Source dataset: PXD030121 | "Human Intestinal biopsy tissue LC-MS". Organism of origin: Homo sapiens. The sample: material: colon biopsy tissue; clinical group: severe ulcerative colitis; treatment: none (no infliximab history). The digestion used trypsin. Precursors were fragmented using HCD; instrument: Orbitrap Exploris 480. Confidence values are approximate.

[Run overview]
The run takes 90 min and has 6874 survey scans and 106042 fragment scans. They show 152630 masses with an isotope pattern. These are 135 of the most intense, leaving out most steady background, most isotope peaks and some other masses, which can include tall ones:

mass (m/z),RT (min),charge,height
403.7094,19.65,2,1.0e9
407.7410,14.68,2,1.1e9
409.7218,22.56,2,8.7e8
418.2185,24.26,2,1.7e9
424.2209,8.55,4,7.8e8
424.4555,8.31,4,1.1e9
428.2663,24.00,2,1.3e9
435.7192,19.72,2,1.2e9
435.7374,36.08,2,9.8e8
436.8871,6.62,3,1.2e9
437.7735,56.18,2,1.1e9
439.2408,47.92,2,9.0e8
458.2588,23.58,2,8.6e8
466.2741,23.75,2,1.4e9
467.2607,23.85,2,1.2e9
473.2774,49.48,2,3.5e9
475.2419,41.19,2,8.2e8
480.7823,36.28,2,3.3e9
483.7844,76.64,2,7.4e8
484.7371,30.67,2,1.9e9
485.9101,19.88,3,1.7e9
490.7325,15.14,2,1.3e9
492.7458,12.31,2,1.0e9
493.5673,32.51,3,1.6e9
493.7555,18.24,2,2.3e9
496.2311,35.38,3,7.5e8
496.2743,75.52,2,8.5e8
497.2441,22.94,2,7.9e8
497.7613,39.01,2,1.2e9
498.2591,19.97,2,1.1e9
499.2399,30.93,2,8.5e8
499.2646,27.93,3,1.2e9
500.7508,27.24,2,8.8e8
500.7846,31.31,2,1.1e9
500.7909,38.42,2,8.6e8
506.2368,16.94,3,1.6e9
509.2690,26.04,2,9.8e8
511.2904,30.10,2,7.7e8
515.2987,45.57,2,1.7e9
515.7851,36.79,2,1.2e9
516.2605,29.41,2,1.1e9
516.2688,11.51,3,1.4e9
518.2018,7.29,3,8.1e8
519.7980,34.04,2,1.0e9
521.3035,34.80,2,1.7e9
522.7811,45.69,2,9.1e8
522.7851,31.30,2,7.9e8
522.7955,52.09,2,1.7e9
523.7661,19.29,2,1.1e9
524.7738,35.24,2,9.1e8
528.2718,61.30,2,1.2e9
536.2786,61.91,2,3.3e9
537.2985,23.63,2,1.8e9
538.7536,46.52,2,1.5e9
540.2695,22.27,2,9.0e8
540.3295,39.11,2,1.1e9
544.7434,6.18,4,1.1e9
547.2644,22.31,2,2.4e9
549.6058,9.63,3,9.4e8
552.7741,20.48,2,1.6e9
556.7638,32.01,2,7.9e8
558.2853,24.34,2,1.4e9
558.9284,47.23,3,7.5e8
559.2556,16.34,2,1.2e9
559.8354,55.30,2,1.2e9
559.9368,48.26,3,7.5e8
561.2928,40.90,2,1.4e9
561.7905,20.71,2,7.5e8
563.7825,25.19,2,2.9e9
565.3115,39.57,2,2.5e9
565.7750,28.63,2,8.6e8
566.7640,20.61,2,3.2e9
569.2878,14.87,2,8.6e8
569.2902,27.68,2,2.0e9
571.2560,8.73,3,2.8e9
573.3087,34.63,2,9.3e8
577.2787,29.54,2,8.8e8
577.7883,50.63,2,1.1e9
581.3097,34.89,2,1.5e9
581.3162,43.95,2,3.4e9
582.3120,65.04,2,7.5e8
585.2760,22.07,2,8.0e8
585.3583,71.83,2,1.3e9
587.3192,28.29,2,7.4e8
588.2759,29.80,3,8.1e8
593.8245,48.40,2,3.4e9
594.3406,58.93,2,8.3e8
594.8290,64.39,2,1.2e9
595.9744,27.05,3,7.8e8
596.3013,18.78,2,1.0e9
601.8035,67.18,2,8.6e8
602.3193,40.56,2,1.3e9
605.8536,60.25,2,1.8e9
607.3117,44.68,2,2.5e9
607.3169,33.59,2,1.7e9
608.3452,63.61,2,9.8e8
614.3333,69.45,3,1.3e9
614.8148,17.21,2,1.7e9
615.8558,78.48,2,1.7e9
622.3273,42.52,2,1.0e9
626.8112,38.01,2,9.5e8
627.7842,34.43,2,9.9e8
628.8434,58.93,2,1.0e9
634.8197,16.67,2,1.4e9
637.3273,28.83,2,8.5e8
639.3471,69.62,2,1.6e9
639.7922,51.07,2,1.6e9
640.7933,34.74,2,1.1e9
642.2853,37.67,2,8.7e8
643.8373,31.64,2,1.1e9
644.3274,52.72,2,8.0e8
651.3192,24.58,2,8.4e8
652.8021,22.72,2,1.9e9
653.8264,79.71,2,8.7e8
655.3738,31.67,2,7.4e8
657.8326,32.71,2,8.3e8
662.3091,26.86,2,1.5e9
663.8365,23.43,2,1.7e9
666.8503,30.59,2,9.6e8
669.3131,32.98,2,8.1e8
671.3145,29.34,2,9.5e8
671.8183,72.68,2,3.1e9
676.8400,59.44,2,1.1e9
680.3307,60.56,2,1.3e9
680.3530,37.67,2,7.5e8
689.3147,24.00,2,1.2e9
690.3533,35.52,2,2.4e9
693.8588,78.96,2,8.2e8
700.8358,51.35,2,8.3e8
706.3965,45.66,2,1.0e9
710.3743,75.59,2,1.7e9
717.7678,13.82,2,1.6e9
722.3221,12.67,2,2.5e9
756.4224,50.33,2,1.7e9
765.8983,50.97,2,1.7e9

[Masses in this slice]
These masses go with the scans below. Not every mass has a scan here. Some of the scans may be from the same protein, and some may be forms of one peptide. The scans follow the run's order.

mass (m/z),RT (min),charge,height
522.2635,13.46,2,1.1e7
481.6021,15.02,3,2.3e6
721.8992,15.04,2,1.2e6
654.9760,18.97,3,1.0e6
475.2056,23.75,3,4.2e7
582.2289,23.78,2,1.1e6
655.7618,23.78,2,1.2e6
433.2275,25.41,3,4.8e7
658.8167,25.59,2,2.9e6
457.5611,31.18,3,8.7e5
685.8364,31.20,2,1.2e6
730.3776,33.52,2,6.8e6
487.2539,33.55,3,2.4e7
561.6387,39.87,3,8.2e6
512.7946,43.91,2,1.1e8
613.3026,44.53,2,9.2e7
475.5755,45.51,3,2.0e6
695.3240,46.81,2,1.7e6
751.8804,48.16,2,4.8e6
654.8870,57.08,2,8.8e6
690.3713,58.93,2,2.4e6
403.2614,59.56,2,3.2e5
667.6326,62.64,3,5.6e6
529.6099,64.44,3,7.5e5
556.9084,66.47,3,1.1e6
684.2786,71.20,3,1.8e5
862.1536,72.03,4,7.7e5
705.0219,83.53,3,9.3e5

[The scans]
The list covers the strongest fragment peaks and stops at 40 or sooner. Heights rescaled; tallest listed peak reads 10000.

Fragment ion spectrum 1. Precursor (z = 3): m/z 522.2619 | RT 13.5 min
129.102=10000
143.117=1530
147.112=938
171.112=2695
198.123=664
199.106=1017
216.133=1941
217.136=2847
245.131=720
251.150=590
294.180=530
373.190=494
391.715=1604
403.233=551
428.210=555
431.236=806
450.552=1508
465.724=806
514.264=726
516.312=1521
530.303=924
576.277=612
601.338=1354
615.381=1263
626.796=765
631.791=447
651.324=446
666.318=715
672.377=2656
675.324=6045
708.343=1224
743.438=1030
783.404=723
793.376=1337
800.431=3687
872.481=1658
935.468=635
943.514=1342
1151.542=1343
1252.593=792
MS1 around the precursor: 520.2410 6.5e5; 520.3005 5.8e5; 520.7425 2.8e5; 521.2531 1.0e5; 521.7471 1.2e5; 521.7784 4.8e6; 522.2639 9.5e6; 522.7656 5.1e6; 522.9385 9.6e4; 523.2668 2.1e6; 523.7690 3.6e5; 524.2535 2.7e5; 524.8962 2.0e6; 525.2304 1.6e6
First choice: SKPTSENLGHGYFK
ID confidence: very high, 99%
Runners-up: none found
Source protein: Sialate O-acetylesterase (SIAE, Q9HAT2)
Identified fragments: y1-18 129.10, y1 147.11, b2-18 198.12, b2-17 199.11, b2 216.13, y2 294.18, y12^3 450.55, y4 514.26, y10^2 576.28, y11^2 626.80, y5 651.32, y12-18^2 666.32, y12^2 675.32, y6 708.34, y8 935.47, y10 1151.54, y11 1252.59

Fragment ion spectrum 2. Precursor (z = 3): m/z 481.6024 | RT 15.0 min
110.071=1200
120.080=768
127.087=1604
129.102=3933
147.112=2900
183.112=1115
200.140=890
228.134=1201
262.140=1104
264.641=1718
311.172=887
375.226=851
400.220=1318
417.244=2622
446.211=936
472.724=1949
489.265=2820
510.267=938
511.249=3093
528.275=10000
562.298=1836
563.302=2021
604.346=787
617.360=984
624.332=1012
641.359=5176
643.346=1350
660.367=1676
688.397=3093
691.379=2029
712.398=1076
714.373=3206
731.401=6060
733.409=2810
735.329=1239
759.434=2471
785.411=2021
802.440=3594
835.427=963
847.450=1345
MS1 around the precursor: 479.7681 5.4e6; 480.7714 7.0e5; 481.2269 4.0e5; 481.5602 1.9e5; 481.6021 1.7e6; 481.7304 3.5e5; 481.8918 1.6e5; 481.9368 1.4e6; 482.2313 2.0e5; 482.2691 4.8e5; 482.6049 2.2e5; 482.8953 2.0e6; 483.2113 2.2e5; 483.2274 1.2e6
First choice: KAEAQIAAK[Carbamyl]NLDK
ID confidence: high, 90%
Runners-up: none found
Source protein: Aspartate aminotransferase, mitochondrial (GOT2, P00505)
Identified fragments: y1-18 129.10, y1 147.11, b2-17 183.11, b2 200.14, int. NL 228.13, y2 262.14, b5^2 264.64, b3-18 311.17, y3 375.23, b4 400.22, y4 489.27, b5-18 510.27, b5-17 511.25, b5 528.28, b6-17 624.33, b6 641.36, y5-17 643.35, y5 660.37, b7 712.40, y6-17 714.37, y6 731.40, y7-17 785.41, y7 802.44

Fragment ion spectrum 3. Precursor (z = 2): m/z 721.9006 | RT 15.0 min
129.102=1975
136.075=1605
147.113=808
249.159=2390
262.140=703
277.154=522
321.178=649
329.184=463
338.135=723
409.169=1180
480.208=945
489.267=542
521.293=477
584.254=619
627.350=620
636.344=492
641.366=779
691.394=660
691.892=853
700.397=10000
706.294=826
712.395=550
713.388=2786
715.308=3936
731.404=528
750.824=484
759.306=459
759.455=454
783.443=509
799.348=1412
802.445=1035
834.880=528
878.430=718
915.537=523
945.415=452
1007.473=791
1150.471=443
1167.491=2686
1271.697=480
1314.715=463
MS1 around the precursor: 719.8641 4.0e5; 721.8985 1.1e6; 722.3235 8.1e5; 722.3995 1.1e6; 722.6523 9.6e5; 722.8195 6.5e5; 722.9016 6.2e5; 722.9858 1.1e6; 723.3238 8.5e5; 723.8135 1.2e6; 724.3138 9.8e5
Same neutral mass as scan 2, in a different charge state and at about the same time. Recurring here: that scan's b6, b7, y1, y2, y4, y6 and y7.
First choice: KAEAQIAAK[Carbamyl]NLDK
ID confidence: high, 90%
Runners-up: none found
Source protein: Aspartate aminotransferase, mitochondrial (GOT2, P00505)
Identified fragments: y1-18 129.10, y1 147.11, y2 262.14, b3 329.18, y4 489.27, b6 641.37, b7 712.40, p-17^2 713.39, y6 731.40, b8 783.44, y7 802.45, y8 915.54, y12 1314.72

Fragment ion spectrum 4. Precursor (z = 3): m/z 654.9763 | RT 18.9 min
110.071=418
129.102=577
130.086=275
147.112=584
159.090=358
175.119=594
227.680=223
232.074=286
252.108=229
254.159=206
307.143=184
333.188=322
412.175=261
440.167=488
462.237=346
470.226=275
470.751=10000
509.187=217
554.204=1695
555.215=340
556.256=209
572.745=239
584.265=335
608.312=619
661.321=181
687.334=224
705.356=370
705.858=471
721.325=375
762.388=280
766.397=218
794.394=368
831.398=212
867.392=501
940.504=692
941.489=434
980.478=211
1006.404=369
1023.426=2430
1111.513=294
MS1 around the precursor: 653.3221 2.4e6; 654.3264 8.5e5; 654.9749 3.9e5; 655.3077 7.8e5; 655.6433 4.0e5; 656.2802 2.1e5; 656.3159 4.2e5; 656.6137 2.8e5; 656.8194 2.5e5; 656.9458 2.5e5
First choice: AC[Carbamidomethyl]AHNPTGVDPRPEQWK
ID confidence: high, 90%
Runners-up: none found
Source protein: Aspartate aminotransferase, mitochondrial (GOT2, P00505)
Identified fragments: imm(H) 110.07, y1-18 129.10, y1-17 130.09, y1 147.11, imm(W) 159.09, b2 232.07, int. HN 252.11, int. PR 254.16, y2 333.19, a4 412.18, b4 440.17, y7-17^2 462.24, y7^2 470.75, b5 554.20, int. PRPEQ 608.31, y5 687.33, y12^2 705.36, y12^2 isotope 705.86, y13^2 762.39, int. PRPEQW 794.39, y7 940.50, b10-17 1006.40, b10 1023.43

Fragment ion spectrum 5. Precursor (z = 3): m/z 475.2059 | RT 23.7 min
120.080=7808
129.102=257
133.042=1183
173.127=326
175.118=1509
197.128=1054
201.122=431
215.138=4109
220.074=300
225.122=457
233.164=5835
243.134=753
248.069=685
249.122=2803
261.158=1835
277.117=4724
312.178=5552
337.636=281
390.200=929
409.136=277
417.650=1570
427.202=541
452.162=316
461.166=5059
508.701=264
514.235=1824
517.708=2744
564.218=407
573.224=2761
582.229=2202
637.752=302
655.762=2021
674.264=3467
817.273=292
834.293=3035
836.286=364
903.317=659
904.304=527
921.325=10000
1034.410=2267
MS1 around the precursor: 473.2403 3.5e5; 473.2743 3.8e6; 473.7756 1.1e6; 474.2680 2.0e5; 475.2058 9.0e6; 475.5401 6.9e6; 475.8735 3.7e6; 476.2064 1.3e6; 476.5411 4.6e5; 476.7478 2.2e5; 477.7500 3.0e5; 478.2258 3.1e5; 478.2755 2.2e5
First choice: IFEISC[Carbamidomethyl]C[Carbamidomethyl]SDHR
ID confidence: very high, 99%
Runners-up: none found
Source protein: Sialate O-acetylesterase (SIAE, Q9HAT2)
Identified fragments: imm(F) 120.08, imm(C(cam)) 133.04, int. IS-28 173.13, y1 175.12, int. IS 201.12, int. EI-28 215.14, int. SC[Carbamidomethyl]-28 220.07, int. EI-18 225.12, a2 233.16, int. EI 243.13, int. SC[Carbamidomethyl] 248.07, int. FE-28 249.12, b2 261.16, int. FE 277.12, y2 312.18, y5^2 337.64, b3 390.20, y6-17^2 409.14, y6^2 417.65, y3 427.20, y7-18^2 452.16, y7^2 461.17, y8-18^2 508.70, y4 514.24, y8^2 517.71, y9-18^2 573.22, y9^2 582.23, y10^2 655.76, y5 674.26, y6-17 817.27, y6 834.29, y7-18 903.32, y7-17 904.30, y7 921.33, y8 1034.41

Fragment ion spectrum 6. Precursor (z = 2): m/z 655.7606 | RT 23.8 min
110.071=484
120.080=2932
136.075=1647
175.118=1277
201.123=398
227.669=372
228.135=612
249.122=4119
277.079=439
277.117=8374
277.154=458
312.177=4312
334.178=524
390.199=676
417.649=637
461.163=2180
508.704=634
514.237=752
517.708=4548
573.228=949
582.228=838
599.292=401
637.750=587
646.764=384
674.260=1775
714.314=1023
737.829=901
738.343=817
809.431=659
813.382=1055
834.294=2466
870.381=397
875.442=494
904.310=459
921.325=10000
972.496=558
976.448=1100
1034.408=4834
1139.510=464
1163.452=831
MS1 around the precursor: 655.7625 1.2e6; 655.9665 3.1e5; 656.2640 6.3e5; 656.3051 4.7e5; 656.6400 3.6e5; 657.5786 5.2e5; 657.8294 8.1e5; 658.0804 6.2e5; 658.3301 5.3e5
Relative to scan 5, the neutral mass is about 113.09 Da lighter. The peaks in common include that scan's y5, y6, y6^2, y7, y7^2, y8, y8^2 and y9^2. Shifted by that mass: scan 5's b3 to 277.12 (b2 here).
First choice: FEISC[Carbamidomethyl]C[Carbamidomethyl]SDHR
ID confidence: very high, 99%
Runners-up: none found
Source protein: Sialate O-acetylesterase (SIAE, Q9HAT2)
Identified fragments: imm(H) 110.07, imm(F) 120.08, y1 175.12, int. IS 201.12, a2 249.12, b2 277.12, y2 312.18, b3 390.20, y6^2 417.65, y7^2 461.16, y8-18^2 508.70, y4 514.24, y8^2 517.71, y9-18^2 573.23, y9^2 582.23, p-18^2 646.76, y5 674.26, y6 834.29, y7 921.33, y8 1034.41, y9 1163.45

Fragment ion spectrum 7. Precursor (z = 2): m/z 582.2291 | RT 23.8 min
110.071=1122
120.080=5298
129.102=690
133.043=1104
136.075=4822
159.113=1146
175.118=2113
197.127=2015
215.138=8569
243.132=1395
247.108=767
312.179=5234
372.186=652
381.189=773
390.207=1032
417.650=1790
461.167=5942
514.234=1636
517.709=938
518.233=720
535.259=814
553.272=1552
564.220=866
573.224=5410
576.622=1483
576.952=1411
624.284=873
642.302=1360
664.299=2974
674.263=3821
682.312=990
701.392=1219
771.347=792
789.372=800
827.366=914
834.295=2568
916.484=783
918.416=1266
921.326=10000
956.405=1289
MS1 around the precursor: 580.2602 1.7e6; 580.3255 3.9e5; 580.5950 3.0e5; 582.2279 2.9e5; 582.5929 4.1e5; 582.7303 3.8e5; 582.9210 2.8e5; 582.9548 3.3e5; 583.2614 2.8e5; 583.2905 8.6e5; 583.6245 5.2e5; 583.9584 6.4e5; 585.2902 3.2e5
Relative to scan 6, this peptide measures about 147.06 Da lighter. The two peak together, so the shorter may have broken off the longer in the ion source. The peaks in common include scan 6's y2, y4, y5, y6, y6^2, y7, y7^2 and y8^2. Shifted by that mass: scan 6's b3 to 243.13 (b2 here).
First choice: EISC[Carbamidomethyl]C[Carbamidomethyl]SDHR
ID confidence: very high, 99%
Runners-up: none found
Source protein: Sialate O-acetylesterase (SIAE, Q9HAT2)
Identified fragments: imm(H) 110.07, imm(C(cam)) 133.04, y1 175.12, a2 215.14, b2 243.13, y2 312.18, y6^2 417.65, y7^2 461.17, y4 514.23, y8^2 517.71, p-18^2 573.22, y5 674.26, y6 834.30, y7 921.33

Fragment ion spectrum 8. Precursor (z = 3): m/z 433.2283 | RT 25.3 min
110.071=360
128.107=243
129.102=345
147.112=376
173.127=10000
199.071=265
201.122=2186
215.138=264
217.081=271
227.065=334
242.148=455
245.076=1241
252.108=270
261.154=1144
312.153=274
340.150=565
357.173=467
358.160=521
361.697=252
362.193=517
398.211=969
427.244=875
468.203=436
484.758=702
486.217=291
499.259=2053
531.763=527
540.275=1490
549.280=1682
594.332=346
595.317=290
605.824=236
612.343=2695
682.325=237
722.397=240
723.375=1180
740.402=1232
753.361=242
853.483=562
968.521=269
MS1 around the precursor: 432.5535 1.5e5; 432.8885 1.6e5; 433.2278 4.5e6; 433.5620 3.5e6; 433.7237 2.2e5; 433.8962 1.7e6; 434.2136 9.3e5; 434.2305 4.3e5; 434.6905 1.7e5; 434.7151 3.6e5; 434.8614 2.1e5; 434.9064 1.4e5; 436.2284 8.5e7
First choice: SLEDLQLTHNK
ID confidence: very high, 99%
Runners-up: none found
Source protein: Lumican (LUM, P51884)
Identified fragments: imm(H) 110.07, y1-18 129.10, y1 147.11, a2 173.13, b2 201.12, int. LT 215.14, int. ED-28 217.08, int. ED-18 227.07, int. LQ 242.15, int. ED 245.08, int. HN 252.11, y2 261.15, b3-18 312.15, int. LED-18 340.15, int. DLQ 357.17, int. LED 358.16, y6-18^2 361.70, y6-17^2 362.19, y3 398.21, y7^2 427.24, y8^2 484.76, int. EDLQ 486.22, y4 499.26, y9-18^2 540.28, y9^2 549.28, y5-18 594.33, y5-17 595.32, y10^2 605.82, y5 612.34, y6-18 722.40, y6-17 723.38, y6 740.40, y7 853.48

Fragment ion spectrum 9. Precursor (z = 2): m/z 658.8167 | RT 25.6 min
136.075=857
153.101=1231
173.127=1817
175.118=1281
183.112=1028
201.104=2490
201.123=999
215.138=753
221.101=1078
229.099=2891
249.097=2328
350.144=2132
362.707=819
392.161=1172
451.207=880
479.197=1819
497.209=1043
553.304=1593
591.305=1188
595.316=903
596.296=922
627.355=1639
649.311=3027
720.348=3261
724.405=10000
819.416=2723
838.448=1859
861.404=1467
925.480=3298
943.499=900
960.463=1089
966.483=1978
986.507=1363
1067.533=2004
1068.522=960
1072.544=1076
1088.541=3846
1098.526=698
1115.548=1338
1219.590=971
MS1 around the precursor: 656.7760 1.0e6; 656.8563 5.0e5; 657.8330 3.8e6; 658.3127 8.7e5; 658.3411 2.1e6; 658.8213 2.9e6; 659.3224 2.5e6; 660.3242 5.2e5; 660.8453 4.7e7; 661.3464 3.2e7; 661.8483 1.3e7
First choice: PMYSNPPLNGAR
ID confidence: high, 90%
Runners-up: none found
Source protein: Aspartate aminotransferase, mitochondrial (GOT2, P00505)
Identified fragments: imm(Y) 136.08, y1 175.12, a2 201.10, b2 229.10, y7^2 362.71, b3 392.16, b4 479.20, y6 627.36, y7 724.41, y8 838.45, y9 925.48, y10 1088.54, y11 1219.59

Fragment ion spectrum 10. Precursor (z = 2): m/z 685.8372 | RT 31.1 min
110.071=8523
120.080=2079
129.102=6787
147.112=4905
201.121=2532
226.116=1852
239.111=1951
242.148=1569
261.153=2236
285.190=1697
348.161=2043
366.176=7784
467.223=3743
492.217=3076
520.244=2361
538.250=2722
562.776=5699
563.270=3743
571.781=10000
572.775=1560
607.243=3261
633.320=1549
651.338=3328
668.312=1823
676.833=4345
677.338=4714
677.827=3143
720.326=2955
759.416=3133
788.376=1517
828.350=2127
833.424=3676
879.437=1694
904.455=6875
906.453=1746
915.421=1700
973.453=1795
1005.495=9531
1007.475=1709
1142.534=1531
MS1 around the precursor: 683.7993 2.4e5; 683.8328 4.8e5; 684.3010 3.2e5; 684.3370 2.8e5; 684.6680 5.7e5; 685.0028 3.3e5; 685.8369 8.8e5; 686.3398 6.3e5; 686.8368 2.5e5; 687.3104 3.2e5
First choice: DIHTALLDC[Carbamidomethyl]ANK
ID confidence: very high, 99%
Runners-up: none found
Source protein: Mediator of RNA polymerase II transcription subunit 29 (MED29, Q9NX70)
Identified fragments: imm(H) 110.07, y1-18 129.10, y1 147.11, a2 201.12, int. HT 239.11, y2 261.15, b3-18 348.16, b3 366.18, b4 467.22, y4 492.22, b9^2 520.24, b5 538.25, y10-18^2 562.78, y10-17^2 563.27, y10^2 571.78, y5 607.24, b6-18 633.32, b6 651.34, p-18^2 676.83, p-17^2 677.34, y6 720.33, y7 833.42, b8 879.44, y8 904.46, y9 1005.50, y10 1142.53

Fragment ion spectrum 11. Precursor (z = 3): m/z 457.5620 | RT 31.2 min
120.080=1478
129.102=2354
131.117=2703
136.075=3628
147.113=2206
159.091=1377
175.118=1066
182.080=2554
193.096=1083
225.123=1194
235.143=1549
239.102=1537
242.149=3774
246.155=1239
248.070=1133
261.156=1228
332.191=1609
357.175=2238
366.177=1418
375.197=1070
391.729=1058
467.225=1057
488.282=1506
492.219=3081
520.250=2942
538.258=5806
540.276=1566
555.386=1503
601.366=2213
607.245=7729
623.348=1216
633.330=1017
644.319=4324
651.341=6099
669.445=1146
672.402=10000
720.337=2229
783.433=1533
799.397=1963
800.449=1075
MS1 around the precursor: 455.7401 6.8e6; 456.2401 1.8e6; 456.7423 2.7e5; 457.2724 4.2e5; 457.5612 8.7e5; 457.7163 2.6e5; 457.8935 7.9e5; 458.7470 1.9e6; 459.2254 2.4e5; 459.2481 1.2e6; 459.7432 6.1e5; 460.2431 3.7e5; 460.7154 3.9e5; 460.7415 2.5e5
Same neutral mass as scan 10, in a different charge state and at about the same time. Recurring here: scan 10's b5, b6, b9^2, y1, y2, y4, y5 and y6.
First choice: DIHTALLDC[Carbamidomethyl]ANK
ID confidence: very high, 99%
Runners-up: none found
Source protein: Mediator of RNA polymerase II transcription subunit 29 (MED29, Q9NX70)
Identified fragments: y1-18 129.10, y1 147.11, y2 261.16, y3 332.19, b3 366.18, b4 467.23, y4 492.22, b9^2 520.25, b5 538.26, y5 607.25, a6 623.35, b6-18 633.33, b6 651.34, y6 720.34

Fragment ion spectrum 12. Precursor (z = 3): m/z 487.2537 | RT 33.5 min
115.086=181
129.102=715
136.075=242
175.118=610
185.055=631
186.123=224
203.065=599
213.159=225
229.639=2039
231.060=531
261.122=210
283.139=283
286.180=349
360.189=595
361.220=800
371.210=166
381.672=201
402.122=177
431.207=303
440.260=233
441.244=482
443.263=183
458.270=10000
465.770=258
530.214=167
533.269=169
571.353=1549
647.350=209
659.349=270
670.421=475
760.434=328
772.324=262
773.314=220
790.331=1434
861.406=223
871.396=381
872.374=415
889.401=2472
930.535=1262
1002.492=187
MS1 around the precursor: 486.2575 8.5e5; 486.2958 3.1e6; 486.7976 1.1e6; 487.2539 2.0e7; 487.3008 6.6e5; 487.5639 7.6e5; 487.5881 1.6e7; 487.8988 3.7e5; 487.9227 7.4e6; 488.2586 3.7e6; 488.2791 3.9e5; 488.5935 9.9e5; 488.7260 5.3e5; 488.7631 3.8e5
First choice: DDNGKPYVLPSVR
ID confidence: very high, 99%
Runners-up: none found
Source protein: Aspartate aminotransferase, mitochondrial (GOT2, P00505)
Identified fragments: imm(Y) 136.08, y1 175.12, int. GK 186.12, a2 203.07, int. VL 213.16, y4^2 229.64, b2 231.06, int. PY 261.12, y5^2 286.18, int. PYV 360.19, y3 361.22, b4 402.12, y4-18 440.26, y4-17 441.24, y4 458.27, y8^2 465.77, b5 530.21, y5 571.35, y6 670.42, b7-18 772.32, b7-17 773.31, b7 790.33, a8 861.41, b8-18 871.40, b8-17 872.37, b8 889.40, y8 930.54, b9 1002.49

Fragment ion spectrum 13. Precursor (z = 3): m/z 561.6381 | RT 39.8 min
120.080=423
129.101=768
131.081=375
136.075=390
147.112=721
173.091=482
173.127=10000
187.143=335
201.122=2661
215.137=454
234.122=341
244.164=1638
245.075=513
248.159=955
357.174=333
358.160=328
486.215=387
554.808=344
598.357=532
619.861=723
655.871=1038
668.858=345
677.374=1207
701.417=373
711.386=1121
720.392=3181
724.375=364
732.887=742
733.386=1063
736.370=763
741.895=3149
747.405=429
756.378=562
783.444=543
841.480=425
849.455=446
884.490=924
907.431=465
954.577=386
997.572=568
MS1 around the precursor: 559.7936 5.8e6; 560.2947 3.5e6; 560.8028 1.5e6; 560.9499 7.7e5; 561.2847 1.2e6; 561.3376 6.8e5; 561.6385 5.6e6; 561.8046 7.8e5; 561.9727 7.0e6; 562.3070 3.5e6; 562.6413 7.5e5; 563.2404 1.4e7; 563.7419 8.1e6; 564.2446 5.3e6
Against scan 8, this peptide measures about 385.23 Da heavier. The peaks in common include that scan's b2 and y1. Shifted by that mass, divided by the ion's charge: scan 8's y3 to 783.44 (y6 here), y4 to 884.49 (y7 here), y5 to 997.57 (y8 here), y7^2 to 619.86 (y10^2 here), y8^2 to 677.37 (y11^2 here).
First choice: SLEDLQLTHNK[Carbamyl]ITK
ID confidence: high, 85%
Runners-up: none found
Source protein: Lumican (LUM, P51884)
Identified fragments: y1-18 129.10, y1 147.11, a2 173.13, int. LT-28 187.14, b2 201.12, int. LT 215.14, int. ED 245.08, y2 248.16, int. DLQ 357.17, int. LED 358.16, int. EDLQ 486.22, y9-17^2 554.81, y10^2 619.86, y11-17^2 668.86, y11^2 677.37, y12-18^2 732.89, y12-17^2 733.39, y12^2 741.90, y6 783.44, y7 884.49, y8 997.57

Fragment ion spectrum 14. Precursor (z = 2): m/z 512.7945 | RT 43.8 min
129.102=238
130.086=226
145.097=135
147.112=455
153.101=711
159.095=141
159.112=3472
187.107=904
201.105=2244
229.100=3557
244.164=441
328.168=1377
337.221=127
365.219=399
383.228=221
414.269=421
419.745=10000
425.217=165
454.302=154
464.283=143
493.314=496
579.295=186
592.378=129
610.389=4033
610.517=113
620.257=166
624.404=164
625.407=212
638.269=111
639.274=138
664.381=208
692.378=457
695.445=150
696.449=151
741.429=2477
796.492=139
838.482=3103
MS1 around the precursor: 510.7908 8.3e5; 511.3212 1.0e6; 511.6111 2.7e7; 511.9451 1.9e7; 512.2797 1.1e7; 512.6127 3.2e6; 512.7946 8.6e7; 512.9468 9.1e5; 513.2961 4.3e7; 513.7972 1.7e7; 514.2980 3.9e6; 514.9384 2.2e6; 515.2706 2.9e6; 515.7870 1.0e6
First choice: SVPMVPPGIK
ID confidence: very high, 99%
Runners-up: none found
Source protein: Lumican (LUM, P51884)
Identified fragments: y1-18 129.10, y1-17 130.09, y1 147.11, a2 159.11, b2 187.11, int. PM-28 201.11, int. PM 229.10, int. VPM 328.17, int. PPGI 365.22, y4 414.27, y8^2 419.75, int. PMVP 425.22, int. PMVPPG 579.30, y6 610.39, y7 741.43, y8 838.48
Further peaks fit a co-eluting peptide: MHGGGPTVTAGLPLPK, 3+, precursor 511.61. Ions: y2 244.16, y4 454.30, y6 624.40, b7 638.27, y7 695.45, y8 796.49

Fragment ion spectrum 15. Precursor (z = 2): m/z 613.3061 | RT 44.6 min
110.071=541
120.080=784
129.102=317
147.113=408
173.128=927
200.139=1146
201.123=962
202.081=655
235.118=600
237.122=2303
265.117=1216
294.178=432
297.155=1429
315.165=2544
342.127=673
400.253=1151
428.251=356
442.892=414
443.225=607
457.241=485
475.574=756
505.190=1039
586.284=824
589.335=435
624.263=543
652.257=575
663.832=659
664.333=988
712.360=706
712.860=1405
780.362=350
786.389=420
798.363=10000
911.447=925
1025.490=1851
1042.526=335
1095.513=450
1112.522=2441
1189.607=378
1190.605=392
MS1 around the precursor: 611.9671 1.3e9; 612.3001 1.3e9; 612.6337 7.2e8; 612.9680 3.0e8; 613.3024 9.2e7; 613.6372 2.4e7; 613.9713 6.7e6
First choice: ISNIPDEYFK
ID confidence: very high, 99%
Runners-up: none found
Source protein: Lumican (LUM, P51884)
Identified fragments: imm(F) 120.08, y1-18 129.10, y1 147.11, a2 173.13, b2 201.12, int. SN 202.08, y2 294.18, b3-18 297.16, b3 315.17, int. PDE 342.13, a4 400.25, b4 428.25, y3 457.24, int. PDEY 505.19, y4 586.28, int. PDEYF 652.26, y6 798.36, y7 911.45, y8 1025.49, y9 1112.52

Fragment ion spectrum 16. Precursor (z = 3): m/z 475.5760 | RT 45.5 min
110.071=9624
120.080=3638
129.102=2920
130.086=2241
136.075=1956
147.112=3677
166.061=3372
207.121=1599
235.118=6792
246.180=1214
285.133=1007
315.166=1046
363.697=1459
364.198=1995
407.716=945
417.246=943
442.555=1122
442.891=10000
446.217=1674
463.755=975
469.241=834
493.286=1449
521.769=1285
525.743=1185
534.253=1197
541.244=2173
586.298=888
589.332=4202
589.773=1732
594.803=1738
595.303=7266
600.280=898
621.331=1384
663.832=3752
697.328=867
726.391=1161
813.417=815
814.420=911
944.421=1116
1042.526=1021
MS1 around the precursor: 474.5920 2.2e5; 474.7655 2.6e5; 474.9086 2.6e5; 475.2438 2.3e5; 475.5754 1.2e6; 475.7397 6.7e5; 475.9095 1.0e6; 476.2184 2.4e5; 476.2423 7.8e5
First choice: AGPNGTLFVADAYK with an M+1 precursor
ID confidence: very low, 25%
Runners-up: none found
Identified fragments: imm(F) 120.08, y1-18 129.10, y1-17 130.09, imm(Y) 136.08, y1 147.11, y8^2 463.76, p-18^3 469.24, y7 813.42, y7 isotope 814.42

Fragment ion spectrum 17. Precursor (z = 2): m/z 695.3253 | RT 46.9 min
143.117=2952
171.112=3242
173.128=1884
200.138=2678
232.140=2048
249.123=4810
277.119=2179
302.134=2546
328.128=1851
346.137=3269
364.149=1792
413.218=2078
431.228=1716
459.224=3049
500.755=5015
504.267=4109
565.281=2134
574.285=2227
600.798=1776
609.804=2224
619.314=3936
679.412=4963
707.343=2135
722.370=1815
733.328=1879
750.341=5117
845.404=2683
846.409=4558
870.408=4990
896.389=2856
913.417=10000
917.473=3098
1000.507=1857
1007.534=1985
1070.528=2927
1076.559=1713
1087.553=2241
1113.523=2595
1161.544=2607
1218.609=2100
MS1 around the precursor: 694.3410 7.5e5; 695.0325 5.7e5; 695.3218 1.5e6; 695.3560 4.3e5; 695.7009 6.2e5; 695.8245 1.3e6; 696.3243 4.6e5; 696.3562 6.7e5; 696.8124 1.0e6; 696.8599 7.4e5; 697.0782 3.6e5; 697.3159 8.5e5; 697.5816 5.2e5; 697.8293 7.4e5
First choice: EFSIYMTK[Carbamyl]DGR
ID confidence: high, 90%
Runners-up: none found
Source protein: Aspartate aminotransferase, mitochondrial (GOT2, P00505)
Identified fragments: y2 232.14, a2 249.12, b2 277.12, b3-18 346.14, b3 364.15, b4-18 459.22, y5 619.31, y6-17 733.33, y7-17 896.39, y7 913.42, y9 1113.52

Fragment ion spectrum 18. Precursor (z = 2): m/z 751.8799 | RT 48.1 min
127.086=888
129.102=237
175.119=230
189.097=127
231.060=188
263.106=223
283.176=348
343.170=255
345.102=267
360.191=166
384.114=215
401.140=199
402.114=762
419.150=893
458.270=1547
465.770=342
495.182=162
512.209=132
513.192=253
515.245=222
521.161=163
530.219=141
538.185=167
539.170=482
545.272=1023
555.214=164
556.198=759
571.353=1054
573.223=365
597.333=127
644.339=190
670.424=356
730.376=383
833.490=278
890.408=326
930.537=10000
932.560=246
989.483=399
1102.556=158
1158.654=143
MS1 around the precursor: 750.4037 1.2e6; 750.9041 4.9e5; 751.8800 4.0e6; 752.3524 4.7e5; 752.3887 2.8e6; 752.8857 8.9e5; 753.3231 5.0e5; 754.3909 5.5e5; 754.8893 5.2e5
Against scan 12, this peptide measures about 43.01 Da heavier. Shared peaks include that scan's b2, y1, y4, y5, y6, y8 and y8^2. Shifted by that mass: scan 12's b5 to 573.22.
First choice: DDNGK[Carbamyl]PYVLPSVR
ID confidence: high, 90%
Runners-up: none found
Source protein: Aspartate aminotransferase, mitochondrial (GOT2, P00505)
Identified fragments: y1 175.12, b2 231.06, int. NGK[Carbamyl] 343.17, b3 345.10, int. PYV 360.19, b4-18 384.11, y4 458.27, y8^2 465.77, b5-18 555.21, b5-17 556.20, y5 571.35, b5 573.22, y6 670.42, y7 833.49, y8 930.54, y10 1158.65

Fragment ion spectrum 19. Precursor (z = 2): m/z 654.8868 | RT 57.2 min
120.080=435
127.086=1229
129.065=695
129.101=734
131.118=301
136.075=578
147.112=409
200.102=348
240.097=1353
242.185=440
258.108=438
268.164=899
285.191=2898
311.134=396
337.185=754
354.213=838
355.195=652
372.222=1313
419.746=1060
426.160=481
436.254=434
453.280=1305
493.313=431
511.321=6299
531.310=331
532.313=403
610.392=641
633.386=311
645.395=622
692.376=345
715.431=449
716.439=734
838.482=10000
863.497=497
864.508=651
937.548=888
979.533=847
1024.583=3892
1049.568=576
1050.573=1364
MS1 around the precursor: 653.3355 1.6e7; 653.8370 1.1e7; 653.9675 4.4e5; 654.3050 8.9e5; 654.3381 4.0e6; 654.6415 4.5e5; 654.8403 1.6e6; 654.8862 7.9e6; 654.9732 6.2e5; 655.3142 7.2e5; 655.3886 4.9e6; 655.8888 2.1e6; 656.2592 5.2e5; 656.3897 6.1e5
Compared with scan 14, the neutral mass is about 284.18 Da heavier. Shared peaks include scan 14's y1, y6, y8 and y8^2.
First choice: LK[Carbamyl]SVPMVPPGIK
ID confidence: high, 85%
Runners-up: none found
Source protein: Lumican (LUM, P51884)
Identified fragments: y1-18 129.10, y1 147.11, y2-18 242.19, b2-17 268.16, b2 285.19, b3-18 354.21, b3-17 355.20, b3 372.22, y8^2 419.75, b4-18 453.28, y5 511.32, y6 610.39, y8 838.48, y9 937.55, y10 1024.58, b10 1049.57

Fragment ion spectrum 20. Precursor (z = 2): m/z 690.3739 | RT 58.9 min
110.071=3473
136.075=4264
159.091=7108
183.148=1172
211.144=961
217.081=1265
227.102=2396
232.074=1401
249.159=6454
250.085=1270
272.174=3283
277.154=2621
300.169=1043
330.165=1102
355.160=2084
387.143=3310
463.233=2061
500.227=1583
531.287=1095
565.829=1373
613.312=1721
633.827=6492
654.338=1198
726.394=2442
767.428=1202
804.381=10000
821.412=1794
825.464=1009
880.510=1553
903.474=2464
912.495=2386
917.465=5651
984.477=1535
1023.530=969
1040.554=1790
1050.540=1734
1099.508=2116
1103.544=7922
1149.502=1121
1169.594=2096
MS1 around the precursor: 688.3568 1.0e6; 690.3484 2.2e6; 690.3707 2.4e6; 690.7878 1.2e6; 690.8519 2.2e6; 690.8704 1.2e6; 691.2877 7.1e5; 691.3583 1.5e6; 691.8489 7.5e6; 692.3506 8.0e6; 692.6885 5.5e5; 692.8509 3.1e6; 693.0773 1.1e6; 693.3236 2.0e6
First choice: IPEQSVLLLHAC[Carbamidomethyl]
ID confidence: high, 90%
Runners-up: none found
Source protein: Aspartate aminotransferase, mitochondrial (GOT2, P00505)
Identified fragments: imm(H) 110.07, a2 183.15, b2 211.14, y2-18 232.07, y2 250.09, int. PEQ 355.16, y3 387.14, y4 500.23, b10^2 565.83, y5 613.31, y11^2 633.83, b6 654.34, y6 726.39, b7 767.43, y7 825.46, b8 880.51, y8 912.50, y9-17 1023.53, y9 1040.55, y10 1169.59

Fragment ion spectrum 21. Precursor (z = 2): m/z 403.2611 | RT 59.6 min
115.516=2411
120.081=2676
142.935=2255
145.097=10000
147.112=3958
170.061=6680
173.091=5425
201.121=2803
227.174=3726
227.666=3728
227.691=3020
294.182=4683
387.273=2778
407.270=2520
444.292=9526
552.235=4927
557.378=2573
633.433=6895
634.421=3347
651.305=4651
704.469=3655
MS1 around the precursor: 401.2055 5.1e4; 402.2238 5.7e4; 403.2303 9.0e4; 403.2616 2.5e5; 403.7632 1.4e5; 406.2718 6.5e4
First choice: TALLIFK
ID confidence: very high, 99%
Runners-up: none found
Source protein: Two pore channel protein 1 (TPCN1, Q9ULQ1)
Identified fragments: imm(F) 120.08, a2 145.10, y1 147.11, b2 173.09, int. LL 227.17, y2 294.18, y3 407.27, y5 633.43, y6 704.47

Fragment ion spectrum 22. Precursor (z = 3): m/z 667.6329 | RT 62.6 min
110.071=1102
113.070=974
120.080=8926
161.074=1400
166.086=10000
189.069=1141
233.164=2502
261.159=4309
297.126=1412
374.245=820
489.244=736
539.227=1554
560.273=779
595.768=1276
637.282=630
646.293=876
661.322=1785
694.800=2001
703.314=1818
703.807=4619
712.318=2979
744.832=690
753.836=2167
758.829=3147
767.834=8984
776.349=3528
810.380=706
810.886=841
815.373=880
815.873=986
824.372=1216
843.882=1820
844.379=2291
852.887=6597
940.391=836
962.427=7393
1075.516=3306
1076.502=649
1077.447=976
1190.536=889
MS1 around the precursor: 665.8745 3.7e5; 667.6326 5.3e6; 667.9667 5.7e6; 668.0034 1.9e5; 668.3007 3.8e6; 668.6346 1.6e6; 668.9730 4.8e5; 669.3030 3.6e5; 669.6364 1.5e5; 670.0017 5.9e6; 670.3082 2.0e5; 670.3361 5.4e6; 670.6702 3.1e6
First choice: EGSTHNWQHITDQIGMF
ID confidence: very high, 99%
Runners-up: none found
Source protein: Aspartate aminotransferase, mitochondrial (GOT2, P00505)
Identified fragments: imm(H) 110.07, imm(F) 120.08, int. GM-28 161.07, y1 166.09, int. GM 189.07, y2 297.13, b9^2 539.23, b10^2 595.77, b11-18^2 637.28, b11^2 646.29, b12-18^2 694.80, b12^2 703.81, b13-18^2 758.83, b13^2 767.83, b14-18^2 815.37, b14-18^2 isotope 815.87, b14^2 824.37, b15-18^2 843.88, b15-17^2 844.38, b15^2 852.89, b8 940.39, b9 1077.45, b10 1190.54

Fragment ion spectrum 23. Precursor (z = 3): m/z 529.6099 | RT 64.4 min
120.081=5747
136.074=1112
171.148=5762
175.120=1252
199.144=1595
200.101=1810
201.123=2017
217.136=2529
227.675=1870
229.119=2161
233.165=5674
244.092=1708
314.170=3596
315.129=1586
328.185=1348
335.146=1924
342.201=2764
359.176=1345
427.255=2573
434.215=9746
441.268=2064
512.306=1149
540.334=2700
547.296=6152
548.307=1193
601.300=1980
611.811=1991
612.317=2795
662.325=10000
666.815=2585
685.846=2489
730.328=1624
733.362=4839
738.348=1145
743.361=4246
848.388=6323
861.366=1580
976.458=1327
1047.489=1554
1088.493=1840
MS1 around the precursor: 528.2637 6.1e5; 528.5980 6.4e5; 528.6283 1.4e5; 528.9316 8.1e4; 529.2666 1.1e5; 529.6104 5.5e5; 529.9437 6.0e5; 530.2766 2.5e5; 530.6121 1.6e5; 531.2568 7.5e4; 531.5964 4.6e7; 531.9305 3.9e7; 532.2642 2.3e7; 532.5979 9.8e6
First choice: VVDLLAQDADIVC[Carbamidomethyl]R
ID confidence: very high, 99%
Runners-up: none found
Source protein: Adenylosuccinate synthetase isozyme 2 (ADSS2, P30520)
Identified fragments: a2 171.15, y1 175.12, b2 199.14, int. AQ 200.10, int. DL-28 201.12, int. DL 229.12, int. QD 244.09, b3 314.17, int. AQD 315.13, int. VDL 328.19, y2 335.15, int. DLL 342.20, b4 427.26, y3 434.22, int. VDLL 441.27, b5 540.33, y4 547.30, y5 662.33, y12-18^2 685.85, y6 733.36, y7 848.39, y8 976.46, y9 1047.49

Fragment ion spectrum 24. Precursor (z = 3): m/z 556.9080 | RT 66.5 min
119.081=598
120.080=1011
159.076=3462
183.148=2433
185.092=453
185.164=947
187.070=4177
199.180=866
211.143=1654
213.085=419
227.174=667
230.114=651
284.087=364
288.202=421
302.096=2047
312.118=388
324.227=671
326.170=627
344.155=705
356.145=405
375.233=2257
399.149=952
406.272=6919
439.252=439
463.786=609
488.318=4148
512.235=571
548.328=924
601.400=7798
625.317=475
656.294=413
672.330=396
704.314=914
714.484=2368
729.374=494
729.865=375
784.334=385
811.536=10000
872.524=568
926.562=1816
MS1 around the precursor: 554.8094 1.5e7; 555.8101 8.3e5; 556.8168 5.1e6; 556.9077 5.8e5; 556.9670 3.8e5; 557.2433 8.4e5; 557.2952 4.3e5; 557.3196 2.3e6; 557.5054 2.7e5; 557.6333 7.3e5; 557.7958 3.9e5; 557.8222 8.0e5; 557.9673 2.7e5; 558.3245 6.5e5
First choice: TC[Carbamidomethyl]GFDFTGAVEDISK + a sodium ion in place of a proton (+21.982 Da) (site open)
ID confidence: very low, 35%
Runners-up: none found
Source protein: Aspartate aminotransferase, mitochondrial (GOT2, P00505), if the peptide is right
Identified fragments: imm(F) 120.08, y13^2 704.31, y14^2 784.33

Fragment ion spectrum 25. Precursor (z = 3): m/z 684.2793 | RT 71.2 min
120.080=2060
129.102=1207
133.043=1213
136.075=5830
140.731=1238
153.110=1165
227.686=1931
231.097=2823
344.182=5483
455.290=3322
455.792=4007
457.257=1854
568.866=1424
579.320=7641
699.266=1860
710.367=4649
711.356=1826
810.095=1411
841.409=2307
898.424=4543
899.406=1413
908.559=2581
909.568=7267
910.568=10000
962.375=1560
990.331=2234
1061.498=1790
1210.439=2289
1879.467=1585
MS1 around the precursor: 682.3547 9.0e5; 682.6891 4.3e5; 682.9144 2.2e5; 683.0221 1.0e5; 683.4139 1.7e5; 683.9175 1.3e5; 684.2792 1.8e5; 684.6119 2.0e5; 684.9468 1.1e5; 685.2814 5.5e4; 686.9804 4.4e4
First choice: VTHDMDMC[Carbamidomethyl]YGMMGSLFR
ID confidence: high, 90%
Runners-up: none found
Source protein: Cytosolic purine 5'-nucleotidase (NT5C2, P49902)
Identified fragments: imm(F) 120.08, imm(C(cam)) 133.04, imm(Y) 136.08, y5 579.32, b6 699.27, y6 710.37, y7 841.41, y8 898.42, b8 990.33, y9 1061.50, b10 1210.44

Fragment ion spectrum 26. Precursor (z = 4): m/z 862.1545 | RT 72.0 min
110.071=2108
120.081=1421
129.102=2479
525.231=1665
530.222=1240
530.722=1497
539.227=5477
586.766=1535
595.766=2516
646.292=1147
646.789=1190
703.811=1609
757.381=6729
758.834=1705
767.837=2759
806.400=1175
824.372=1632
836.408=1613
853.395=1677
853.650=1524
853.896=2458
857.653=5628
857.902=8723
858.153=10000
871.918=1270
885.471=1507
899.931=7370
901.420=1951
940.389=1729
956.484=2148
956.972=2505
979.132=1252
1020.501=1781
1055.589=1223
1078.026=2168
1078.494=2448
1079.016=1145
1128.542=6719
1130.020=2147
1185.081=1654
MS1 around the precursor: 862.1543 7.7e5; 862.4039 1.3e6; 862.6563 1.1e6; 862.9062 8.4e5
Relative to scan 22, this peptide measures about 1444.71 Da heavier. Recurring here: scan 22's b8, b9^2, b10^2, b11^2, b12^2, b13^2 and b14^2.
First choice: EGSTHNWQHITDQIGMFC[Carbamidomethyl]FTGLKPEQVER
ID confidence: high, 90%
Runners-up: none found
Source protein: Aspartate aminotransferase, mitochondrial (GOT2, P00505)
Identified fragments: imm(H) 110.07, imm(F) 120.08, b9-18^2 530.22, b9-17^2 530.72, b9^2 539.23, b10-18^2 586.77, b10^2 595.77, b11^2 646.29, b11^2 isotope 646.79, b12^2 703.81, y6 757.38, b13-18^2 758.83, b13^2 767.84, b14^2 824.37, p-18^4 857.65, p-17^4 857.90, p-17^4 isotope 858.15, y7 885.47, y15^2 899.93, b8 940.39, y16^2 956.48, y17^2 1020.50, y9 1055.59, y18^2 1078.03, y19^2 1128.54, y20^2 1185.08

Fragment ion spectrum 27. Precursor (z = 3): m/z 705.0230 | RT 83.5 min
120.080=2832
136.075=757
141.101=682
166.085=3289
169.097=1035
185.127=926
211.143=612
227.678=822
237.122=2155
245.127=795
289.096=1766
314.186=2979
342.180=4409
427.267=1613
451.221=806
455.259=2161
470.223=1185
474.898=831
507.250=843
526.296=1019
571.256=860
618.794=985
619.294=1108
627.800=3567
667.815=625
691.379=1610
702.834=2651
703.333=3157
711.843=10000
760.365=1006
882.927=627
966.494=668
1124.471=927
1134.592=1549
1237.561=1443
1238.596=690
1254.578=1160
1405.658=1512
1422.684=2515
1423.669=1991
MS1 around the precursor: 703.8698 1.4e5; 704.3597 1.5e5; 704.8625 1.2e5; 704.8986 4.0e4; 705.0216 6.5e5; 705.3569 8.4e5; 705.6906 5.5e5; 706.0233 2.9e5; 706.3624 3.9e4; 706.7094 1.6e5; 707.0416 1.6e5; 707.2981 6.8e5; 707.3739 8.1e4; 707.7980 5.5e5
First choice: QC[Carbamidomethyl]PLYHPSSALPAPPFIAF
ID confidence: high, 90%
Runners-up: none found
Source protein: Sialate O-acetylesterase (SIAE, Q9HAT2)
Identified fragments: imm(F) 120.08, imm(Y) 136.08, int. PA-28 141.10, y1 166.09, int. PA 169.10, int. AL 185.13, int. PL 211.14, y2 237.12, int. PF 245.13, b2 289.10, int. PPF 342.18, int. PPFIA 526.30, b10^2 571.26, b11-18^2 618.79, b11-18^2 isotope 619.29, b11^2 627.80, b12-17^2 667.82, y6 691.38, b13-18^2 702.83, b13-17^2 703.33, b13^2 711.84, b14^2 760.37, b10-17 1124.47, b11-17 1237.56, b11 1254.58, b13-17 1405.66, b13 1422.68

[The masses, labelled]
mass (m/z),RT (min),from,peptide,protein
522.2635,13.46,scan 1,SKPTSENLGHGYFK,SIAE
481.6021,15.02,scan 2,KAEAQIAAK[Carbamyl]NLDK,GOT2
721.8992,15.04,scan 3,KAEAQIAAK[Carbamyl]NLDK,GOT2
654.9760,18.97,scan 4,AC[Carbamidomethyl]AHNPTGVDPRPEQWK,GOT2
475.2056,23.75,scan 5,IFEISC[Carbamidomethyl]C[Carbamidomethyl]SDHR,SIAE
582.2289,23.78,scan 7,EISC[Carbamidomethyl]C[Carbamidomethyl]SDHR,SIAE
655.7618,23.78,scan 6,FEISC[Carbamidomethyl]C[Carbamidomethyl]SDHR,SIAE
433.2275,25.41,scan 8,SLEDLQLTHNK,LUM
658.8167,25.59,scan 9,PMYSNPPLNGAR,GOT2
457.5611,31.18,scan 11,DIHTALLDC[Carbamidomethyl]ANK,MED29
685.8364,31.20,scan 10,DIHTALLDC[Carbamidomethyl]ANK,MED29
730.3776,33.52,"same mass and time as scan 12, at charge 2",DDNGKPYVLPSVR,GOT2
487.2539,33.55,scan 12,DDNGKPYVLPSVR,GOT2
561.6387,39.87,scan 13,SLEDLQLTHNK[Carbamyl]ITK,LUM
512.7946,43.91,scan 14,SVPMVPPGIK,LUM
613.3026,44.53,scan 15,ISNIPDEYFK,LUM
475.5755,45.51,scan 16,AGPNGTLFVADAYK with an M+1 precursor (only a guess),-
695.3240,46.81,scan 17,EFSIYMTK[Carbamyl]DGR,GOT2
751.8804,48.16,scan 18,DDNGK[Carbamyl]PYVLPSVR,GOT2
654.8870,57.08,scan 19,LK[Carbamyl]SVPMVPPGIK,LUM
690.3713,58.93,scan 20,IPEQSVLLLHAC[Carbamidomethyl],GOT2
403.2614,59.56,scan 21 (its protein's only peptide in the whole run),TALLIFK,TPCN1 (rests on one peptide)
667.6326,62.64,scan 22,EGSTHNWQHITDQIGMF,GOT2
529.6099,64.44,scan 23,VVDLLAQDADIVC[Carbamidomethyl]R,ADSS2
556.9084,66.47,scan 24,TC[Carbamidomethyl]GFDFTGAVEDISK with a sodium ion in place of a proton (+21.982 Da) (unlocalised) (only a guess),"GOT2, if the peptide is right"
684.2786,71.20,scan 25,VTHDMDMC[Carbamidomethyl]YGMMGSLFR,NT5C2
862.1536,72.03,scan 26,EGSTHNWQHITDQIGMFC[Carbamidomethyl]FTGLKPEQVER,GOT2
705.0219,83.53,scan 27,QC[Carbamidomethyl]PLYHPSSALPAPPFIAF,SIAE

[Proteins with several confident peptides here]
- Scans 1, 5, 6, 7 and 27: 5 peptides of Sialate O-acetylesterase (SIAE, Q9HAT2). These scans cover residues 177-190, 438-448 and 491-509 of its 523 residues.
- Scans 2, 3, 4, 9, 12, 17, 18, 20, 22 and 26: 8 peptides of Aspartate aminotransferase, mitochondrial (GOT2, P00505). These scans cover residues 69-94, 201-227, 314-325, 365-393 and 397-407 of its 430 residues. Scan 24 may belong here too.
- Scans 8, 13, 14, 15 and 19: 5 peptides of Lumican (LUM, P51884). These scans cover residues 58-69, 138-151 and 217-226 of its 338 residues.